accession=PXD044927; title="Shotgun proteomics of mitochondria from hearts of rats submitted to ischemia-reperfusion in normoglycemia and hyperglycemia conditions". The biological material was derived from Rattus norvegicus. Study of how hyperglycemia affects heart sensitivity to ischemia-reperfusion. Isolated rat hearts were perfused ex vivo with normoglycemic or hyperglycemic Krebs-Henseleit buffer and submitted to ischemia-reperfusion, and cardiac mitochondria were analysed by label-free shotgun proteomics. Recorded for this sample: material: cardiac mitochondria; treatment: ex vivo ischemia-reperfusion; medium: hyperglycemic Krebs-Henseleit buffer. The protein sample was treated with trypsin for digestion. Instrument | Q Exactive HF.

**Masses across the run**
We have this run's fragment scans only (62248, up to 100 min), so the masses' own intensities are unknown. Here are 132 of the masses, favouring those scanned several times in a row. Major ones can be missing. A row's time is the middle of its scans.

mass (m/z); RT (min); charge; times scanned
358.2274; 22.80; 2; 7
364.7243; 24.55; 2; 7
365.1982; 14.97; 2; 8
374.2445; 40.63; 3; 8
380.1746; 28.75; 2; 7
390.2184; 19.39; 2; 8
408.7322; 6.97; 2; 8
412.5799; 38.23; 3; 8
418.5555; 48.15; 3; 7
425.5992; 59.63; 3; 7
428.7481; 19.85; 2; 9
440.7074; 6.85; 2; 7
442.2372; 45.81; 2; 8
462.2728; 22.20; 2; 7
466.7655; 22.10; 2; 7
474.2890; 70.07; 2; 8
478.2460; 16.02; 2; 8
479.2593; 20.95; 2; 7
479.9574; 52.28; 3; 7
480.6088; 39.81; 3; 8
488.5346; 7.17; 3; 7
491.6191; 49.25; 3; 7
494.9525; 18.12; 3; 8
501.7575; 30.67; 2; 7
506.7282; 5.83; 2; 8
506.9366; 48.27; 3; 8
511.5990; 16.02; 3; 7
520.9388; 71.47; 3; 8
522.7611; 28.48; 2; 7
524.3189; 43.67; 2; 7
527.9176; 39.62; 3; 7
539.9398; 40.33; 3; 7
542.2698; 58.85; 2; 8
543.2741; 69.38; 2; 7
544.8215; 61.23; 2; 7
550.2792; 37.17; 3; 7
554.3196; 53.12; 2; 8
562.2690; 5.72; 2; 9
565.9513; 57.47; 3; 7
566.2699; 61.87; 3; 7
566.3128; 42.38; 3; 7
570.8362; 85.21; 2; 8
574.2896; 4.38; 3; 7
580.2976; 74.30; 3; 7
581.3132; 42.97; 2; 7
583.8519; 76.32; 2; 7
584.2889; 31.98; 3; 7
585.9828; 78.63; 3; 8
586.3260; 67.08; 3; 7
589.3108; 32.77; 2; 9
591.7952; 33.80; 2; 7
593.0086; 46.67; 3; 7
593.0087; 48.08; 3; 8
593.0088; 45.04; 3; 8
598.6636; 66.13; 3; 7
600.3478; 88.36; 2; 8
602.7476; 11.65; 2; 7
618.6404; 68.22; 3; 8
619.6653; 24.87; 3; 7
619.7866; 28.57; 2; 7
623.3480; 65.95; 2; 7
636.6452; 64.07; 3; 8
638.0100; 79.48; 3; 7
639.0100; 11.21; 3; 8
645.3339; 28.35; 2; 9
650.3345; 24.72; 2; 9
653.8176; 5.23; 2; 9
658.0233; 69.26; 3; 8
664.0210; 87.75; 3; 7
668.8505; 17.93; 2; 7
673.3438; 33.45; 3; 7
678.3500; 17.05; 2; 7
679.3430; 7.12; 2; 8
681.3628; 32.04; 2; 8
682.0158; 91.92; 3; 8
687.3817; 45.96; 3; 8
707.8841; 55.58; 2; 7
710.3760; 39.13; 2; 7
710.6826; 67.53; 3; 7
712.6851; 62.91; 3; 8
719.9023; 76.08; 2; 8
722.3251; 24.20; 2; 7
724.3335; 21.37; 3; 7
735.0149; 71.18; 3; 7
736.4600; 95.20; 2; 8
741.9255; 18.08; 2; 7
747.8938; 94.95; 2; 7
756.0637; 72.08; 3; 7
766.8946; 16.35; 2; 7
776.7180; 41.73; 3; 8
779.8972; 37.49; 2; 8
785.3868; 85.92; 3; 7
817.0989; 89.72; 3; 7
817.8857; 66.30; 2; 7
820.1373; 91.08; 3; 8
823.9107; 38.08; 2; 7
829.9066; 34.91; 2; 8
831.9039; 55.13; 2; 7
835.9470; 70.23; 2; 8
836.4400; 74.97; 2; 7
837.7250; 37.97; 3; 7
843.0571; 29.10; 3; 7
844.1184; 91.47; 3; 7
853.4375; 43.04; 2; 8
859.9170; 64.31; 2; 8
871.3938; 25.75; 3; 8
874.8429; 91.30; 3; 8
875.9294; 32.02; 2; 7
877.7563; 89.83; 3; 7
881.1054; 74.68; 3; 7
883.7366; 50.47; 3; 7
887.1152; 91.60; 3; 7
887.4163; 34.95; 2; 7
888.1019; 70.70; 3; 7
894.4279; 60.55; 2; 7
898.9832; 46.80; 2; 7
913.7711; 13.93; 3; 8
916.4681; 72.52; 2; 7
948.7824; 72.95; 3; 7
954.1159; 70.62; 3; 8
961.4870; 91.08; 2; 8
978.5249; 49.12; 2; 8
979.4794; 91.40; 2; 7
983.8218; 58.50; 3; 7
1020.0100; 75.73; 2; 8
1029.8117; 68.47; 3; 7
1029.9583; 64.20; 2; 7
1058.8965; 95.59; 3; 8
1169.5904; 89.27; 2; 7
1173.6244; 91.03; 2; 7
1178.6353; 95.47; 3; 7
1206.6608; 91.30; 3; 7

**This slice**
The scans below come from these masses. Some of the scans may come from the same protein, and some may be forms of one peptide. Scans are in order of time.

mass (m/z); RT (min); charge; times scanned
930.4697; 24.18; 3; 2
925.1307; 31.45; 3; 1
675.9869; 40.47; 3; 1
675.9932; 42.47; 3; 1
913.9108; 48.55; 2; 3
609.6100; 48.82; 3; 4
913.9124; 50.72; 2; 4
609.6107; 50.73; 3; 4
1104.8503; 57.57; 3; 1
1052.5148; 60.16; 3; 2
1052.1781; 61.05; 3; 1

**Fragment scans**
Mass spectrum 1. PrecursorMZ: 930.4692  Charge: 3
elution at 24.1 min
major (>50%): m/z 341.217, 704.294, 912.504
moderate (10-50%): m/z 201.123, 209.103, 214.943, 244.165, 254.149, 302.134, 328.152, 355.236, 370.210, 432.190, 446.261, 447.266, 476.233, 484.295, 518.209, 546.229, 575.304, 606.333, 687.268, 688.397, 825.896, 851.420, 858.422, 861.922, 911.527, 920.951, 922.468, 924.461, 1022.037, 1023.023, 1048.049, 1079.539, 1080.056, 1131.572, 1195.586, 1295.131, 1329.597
Best match: VTAETEN[+0.9840]GKTVTVKEDQVM[+15.9949]QQNPPK isolated at M+1
Confidence in the match: 0.60
Not ruled out: VTAETENGKTVTVKEDQVM[+15.9949]QQNPPK isolated at M+2 (confidence 0.30)
A deamidated peptide is hard to tell from a heavier isotope of the unmodified one.
Protein: Myosin-6 (Myh6, P02563) (or a close relative)
Annotated peaks (top candidate):
201.123	b2
244.165	y2
254.149	b3-H2O
302.134	internal TAE
341.217	y3
858.422	y7
920.951	y16-NH3++
924.461	p-NH3+++
1022.037	y18++
1079.539	y19++
1131.572	b11
1329.597	y11

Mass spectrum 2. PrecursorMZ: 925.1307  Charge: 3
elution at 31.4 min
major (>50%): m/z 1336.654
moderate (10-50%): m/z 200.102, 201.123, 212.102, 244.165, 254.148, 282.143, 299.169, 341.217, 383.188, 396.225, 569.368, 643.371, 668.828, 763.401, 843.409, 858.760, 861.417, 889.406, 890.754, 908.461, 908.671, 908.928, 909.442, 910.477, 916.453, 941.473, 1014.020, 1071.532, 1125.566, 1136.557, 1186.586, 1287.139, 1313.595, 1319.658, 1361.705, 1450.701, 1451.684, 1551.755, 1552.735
Best match: VTAETEN[+0.9840]GKTVTVKEDQVMQQNPPK isolated at M+1
Confidence in the match: 0.90
Protein: Myosin-6 (Myh6, P02563) (or a close relative)
Annotated peaks:
201.123	b2
244.165	y2
254.148	b3-H2O
341.217	y3
383.188	b4-H2O
843.409	b16-H2O++
916.453	b17++
941.473	y8
1014.020	y18++
1071.532	y19++
1186.586	y21++
1313.595	y11

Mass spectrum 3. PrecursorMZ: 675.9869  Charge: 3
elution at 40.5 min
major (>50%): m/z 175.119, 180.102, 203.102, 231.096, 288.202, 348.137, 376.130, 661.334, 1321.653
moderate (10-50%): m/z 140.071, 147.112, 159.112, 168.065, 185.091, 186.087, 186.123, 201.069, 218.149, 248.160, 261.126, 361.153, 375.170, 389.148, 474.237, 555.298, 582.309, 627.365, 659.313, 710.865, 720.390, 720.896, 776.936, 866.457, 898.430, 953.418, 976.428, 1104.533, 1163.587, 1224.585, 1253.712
Best match: TEC[+125.0477]FVPDDKEEYVKAK
Confidence in the match: 0.90
Protein: Myosin-6 (Myh6, P02563)
Annotated peaks:
147.112	y1
203.102	a2
218.149	y2
231.096	b2
555.298	y9++
661.334	y11++
710.865	y12++
720.390	y6-NH3
866.457	y7
898.430	y14++
1321.653	y11

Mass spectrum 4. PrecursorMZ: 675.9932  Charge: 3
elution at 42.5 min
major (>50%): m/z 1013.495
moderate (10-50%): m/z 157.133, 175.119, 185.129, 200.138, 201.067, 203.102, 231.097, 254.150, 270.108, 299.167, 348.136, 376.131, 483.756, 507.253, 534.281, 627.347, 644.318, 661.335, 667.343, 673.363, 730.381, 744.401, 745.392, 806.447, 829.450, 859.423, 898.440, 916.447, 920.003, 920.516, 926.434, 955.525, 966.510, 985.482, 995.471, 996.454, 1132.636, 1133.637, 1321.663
Same precursor as scan 3, but 2 min later. The peaks in common include that scan's b2, y11, y11++ and y14++.
Best match: TEC[+125.0477]FVPDDKEEYVKAK
Confidence in the match: 0.60
Not ruled out: other (confidence 0.40)
Protein: Myosin-6 (Myh6, P02563), if the peptide is right
Annotated peaks:
200.138	y2-H2O
203.102	a2
231.097	b2
661.335	y11++
898.440	y14++
1321.663	y11

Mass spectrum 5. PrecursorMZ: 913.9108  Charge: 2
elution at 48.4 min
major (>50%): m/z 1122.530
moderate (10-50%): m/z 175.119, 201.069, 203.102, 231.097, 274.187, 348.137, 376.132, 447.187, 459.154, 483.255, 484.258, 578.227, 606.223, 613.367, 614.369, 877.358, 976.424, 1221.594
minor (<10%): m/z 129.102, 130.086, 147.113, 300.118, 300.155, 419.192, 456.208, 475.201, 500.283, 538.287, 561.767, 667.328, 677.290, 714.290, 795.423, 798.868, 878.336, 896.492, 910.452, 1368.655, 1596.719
Against scan 3, the neutral mass is about 199.13 Da lighter. The peaks in common include scan 3's b2 and y1. Moved by the same mass, divided by the ion's charge: that scan's y7 to 667.328 (y5 here), y11 to 1122.530 (y9 here), y11++ to 561.767 (y9++ here), y14++ to 798.868 (y12++ here).
Best match: TEC[+125.0477]FVPDDKEEYVK
Confidence in the match: 0.99
Protein: Myosin-6 (Myh6, P02563)
Annotated peaks:
129.102	y1-H2O
130.086	y1-NH3
147.113	y1
203.102	a2
231.097	b2
348.137	internal C[+125.0477]F-CO
376.132	internal C[+125.0477]F
456.208	internal PDDK
459.154	b3
475.201	internal C[+125.0477]FV
538.287	y4
561.767	y9++
578.227	a4
606.223	b4
667.328	y5
714.290	internal PDDKEE
795.423	y6
798.868	y12++
910.452	y7
1122.530	y9
1221.594	y10
1368.655	y11
1596.719	y12

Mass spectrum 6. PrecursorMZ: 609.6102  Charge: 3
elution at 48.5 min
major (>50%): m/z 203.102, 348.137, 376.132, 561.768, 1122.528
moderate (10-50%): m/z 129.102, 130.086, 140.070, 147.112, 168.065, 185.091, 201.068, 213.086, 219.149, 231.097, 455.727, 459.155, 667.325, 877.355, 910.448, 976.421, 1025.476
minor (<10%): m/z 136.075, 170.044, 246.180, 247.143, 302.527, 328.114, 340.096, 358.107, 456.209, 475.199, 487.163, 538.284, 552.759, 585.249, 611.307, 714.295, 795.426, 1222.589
The same neutral mass as scan 5, at another charge and at about the same time. Recurring here: that scan's b3, y1, y4, y5, y6, y7, y9 and y9++.
Best match: TEC[+125.0477]FVPDDKEEYVK
Confidence in the match: 0.99
Protein: Myosin-6 (Myh6, P02563)
Annotated peaks:
129.102	y1-H2O
130.086	y1-NH3
136.075	imm(Y)
147.112	y1
203.102	a2
213.086	b2-H2O
219.149	internal FV-CO
231.097	b2
246.180	y2
247.143	internal FV
328.114	internal PDD
340.096	internal EC[+125.0477]-H2O
348.137	internal C[+125.0477]F-CO
358.107	internal EC[+125.0477]
376.132	internal C[+125.0477]F
455.727	y7++
456.209	internal PDDK
459.155	b3
475.199	internal C[+125.0477]FV
538.284	y4
552.759	y9-H2O++
561.768	y9++
585.249	internal PDDKE
611.307	y10++
667.325	y5
714.295	internal PDDKEE
795.426	y6
910.448	y7
1025.476	y8
1122.528	y9

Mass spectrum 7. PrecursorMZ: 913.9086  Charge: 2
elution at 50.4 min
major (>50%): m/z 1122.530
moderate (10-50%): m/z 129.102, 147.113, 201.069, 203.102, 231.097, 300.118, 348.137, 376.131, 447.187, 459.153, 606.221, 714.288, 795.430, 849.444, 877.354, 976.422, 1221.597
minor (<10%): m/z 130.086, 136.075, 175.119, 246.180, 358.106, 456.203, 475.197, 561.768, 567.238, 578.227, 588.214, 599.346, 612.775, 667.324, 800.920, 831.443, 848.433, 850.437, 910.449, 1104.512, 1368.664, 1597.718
Same precursor as scan 5, but 2 min later. Shared peaks include that scan's y1, y5, y6, y7, y9, y9++, y10 and y11.
Best match: TEC[+125.0477]FVPDDKEEYVK
Confidence in the match: 0.99
Protein: Myosin-6 (Myh6, P02563)
Annotated peaks:
129.102	y1-H2O
130.086	y1-NH3
136.075	imm(Y)
147.113	y1
203.102	a2
231.097	b2
246.180	y2
348.137	internal C[+125.0477]F-CO
358.106	internal EC[+125.0477]
376.131	internal C[+125.0477]F
459.153	b3
475.197	internal C[+125.0477]FV
561.768	y9++
578.227	a4
588.214	b4-H2O
606.221	b4
667.324	y5
714.288	internal PDDKEE
795.430	y6
910.449	y7
1104.512	y9-H2O
1122.530	y9
1221.597	y10
1368.664	y11

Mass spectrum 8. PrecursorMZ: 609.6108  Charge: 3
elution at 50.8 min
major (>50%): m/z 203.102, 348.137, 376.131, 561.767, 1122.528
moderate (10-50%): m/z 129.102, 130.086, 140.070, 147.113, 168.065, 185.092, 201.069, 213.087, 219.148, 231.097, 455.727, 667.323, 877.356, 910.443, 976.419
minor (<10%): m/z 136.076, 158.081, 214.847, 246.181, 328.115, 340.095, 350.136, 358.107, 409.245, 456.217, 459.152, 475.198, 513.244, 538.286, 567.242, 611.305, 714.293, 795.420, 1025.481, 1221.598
The same precursor as scan 6, but 2 min later. Recurring here: scan 6's y5, y6, y7, y7++, y8, y9, y9++ and y10++.
Best match: TEC[+125.0477]FVPDDKEEYVK
Confidence in the match: 0.99
Protein: Myosin-6 (Myh6, P02563)
Annotated peaks:
129.102	y1-H2O
130.086	y1-NH3
136.076	imm(Y)
147.113	y1
203.102	a2
213.087	b2-H2O
231.097	b2
246.181	y2
328.115	internal PDD
340.095	internal EC[+125.0477]-H2O
348.137	internal C[+125.0477]F-CO
358.107	internal EC[+125.0477]
376.131	internal C[+125.0477]F
409.245	y3
455.727	y7++
459.152	b3
475.198	internal C[+125.0477]FV
513.244	y8++
538.286	y4
561.767	y9++
611.305	y10++
667.323	y5
714.293	internal PDDKEE
795.420	y6
910.443	y7
1025.481	y8
1122.528	y9
1221.598	y10

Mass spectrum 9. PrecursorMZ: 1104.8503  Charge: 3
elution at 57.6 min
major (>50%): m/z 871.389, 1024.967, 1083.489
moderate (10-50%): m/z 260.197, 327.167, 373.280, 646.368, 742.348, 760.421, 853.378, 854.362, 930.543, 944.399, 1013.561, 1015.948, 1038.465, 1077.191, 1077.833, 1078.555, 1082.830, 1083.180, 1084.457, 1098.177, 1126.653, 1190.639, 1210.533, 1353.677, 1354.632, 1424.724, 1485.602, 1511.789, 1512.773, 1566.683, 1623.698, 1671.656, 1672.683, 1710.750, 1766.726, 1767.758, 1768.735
Best match: QREEQAEPDGTEVADKAGYLM[+15.9949]GLNSAEM[+15.9949]LK
Confidence in the match: 0.60
Not ruled out: other (confidence 0.40)
Protein: a variant or close relative of Myosin-6 (Myh6, P02563), if the peptide is right
Annotated peaks:
260.197	y2
742.348	b6
853.378	b7-H2O
854.362	b7-NH3
871.389	b7
1083.489	b9

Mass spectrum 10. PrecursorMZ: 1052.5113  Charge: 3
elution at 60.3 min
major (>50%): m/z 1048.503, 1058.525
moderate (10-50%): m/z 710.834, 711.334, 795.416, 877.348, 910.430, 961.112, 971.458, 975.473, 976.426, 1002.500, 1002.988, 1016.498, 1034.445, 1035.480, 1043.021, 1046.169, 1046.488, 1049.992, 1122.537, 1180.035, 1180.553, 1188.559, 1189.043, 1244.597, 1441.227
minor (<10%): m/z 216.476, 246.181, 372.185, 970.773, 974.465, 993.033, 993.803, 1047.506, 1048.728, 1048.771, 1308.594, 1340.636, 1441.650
Best match: LEAQTRPFDIRTEC[+125.0477]FVPDDKEEYVK isolated at M+2
Confidence in the match: 0.60
Not ruled out: other (confidence 0.40)
Protein: Myosin-6 (Myh6, P02563), if the peptide is right
Annotated peaks:
246.181	y2
795.416	y6
1016.498	b16++
1046.169	p-NH3+++
1048.503	y16++
1058.525	b9
1122.537	y9

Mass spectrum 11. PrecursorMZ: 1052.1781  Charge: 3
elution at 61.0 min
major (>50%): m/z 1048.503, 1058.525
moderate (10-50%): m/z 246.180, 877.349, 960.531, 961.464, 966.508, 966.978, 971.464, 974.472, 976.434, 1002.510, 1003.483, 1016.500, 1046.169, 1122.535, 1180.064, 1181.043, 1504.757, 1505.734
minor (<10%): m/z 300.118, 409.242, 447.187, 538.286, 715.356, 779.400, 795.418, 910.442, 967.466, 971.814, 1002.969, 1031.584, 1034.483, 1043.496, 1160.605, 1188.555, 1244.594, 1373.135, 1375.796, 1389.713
Best match: LEAQTRPFDIRTEC[+125.0477]FVPDDKEEYVK isolated at M+1
Confidence in the match: 0.90
Protein: Myosin-6 (Myh6, P02563)
Annotated peaks:
246.180	y2
409.242	y3
538.286	y4
779.400	b13++
795.418	y6
910.442	y7
966.978	b15++
1016.500	b16++
1046.169	p-NH3+++
1048.503	y16++
1058.525	b9
1122.535	y9
1180.064	b19++
1373.135	b22++

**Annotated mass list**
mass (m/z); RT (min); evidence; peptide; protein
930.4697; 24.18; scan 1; VTAETEN[+0.9840]GKTVTVKEDQVM[+15.9949]QQNPPK isolated at M+1 (uncertain); Myh6 (or a close relative)
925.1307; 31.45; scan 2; VTAETEN[+0.9840]GKTVTVKEDQVMQQNPPK isolated at M+1; Myh6 (or a close relative)
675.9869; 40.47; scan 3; TEC[+125.0477]FVPDDKEEYVKAK; Myh6
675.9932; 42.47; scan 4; TEC[+125.0477]FVPDDKEEYVKAK (uncertain); Myh6, if the peptide is right
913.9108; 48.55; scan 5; TEC[+125.0477]FVPDDKEEYVK; Myh6
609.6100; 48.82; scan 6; TEC[+125.0477]FVPDDKEEYVK; Myh6
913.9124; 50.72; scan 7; TEC[+125.0477]FVPDDKEEYVK; Myh6
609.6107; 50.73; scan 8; TEC[+125.0477]FVPDDKEEYVK; Myh6
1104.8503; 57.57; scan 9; QREEQAEPDGTEVADKAGYLM[+15.9949]GLNSAEM[+15.9949]LK (uncertain); a variant or close relative of Myh6, if the peptide is right
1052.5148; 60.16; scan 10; LEAQTRPFDIRTEC[+125.0477]FVPDDKEEYVK isolated at M+2 (uncertain); Myh6, if the peptide is right
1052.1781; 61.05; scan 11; LEAQTRPFDIRTEC[+125.0477]FVPDDKEEYVK isolated at M+1; Myh6

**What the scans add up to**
- Scans 1, 2, 3, 5, 6, 7, 8 and 11: 4 peptides of Myosin-6 (Myh6, P02563). These scans cover residues 23-49 and 58-82 of its 1938 residues. 1 of the peptides could also come from a close relative. Scans 4, 9 and 10 may belong here too.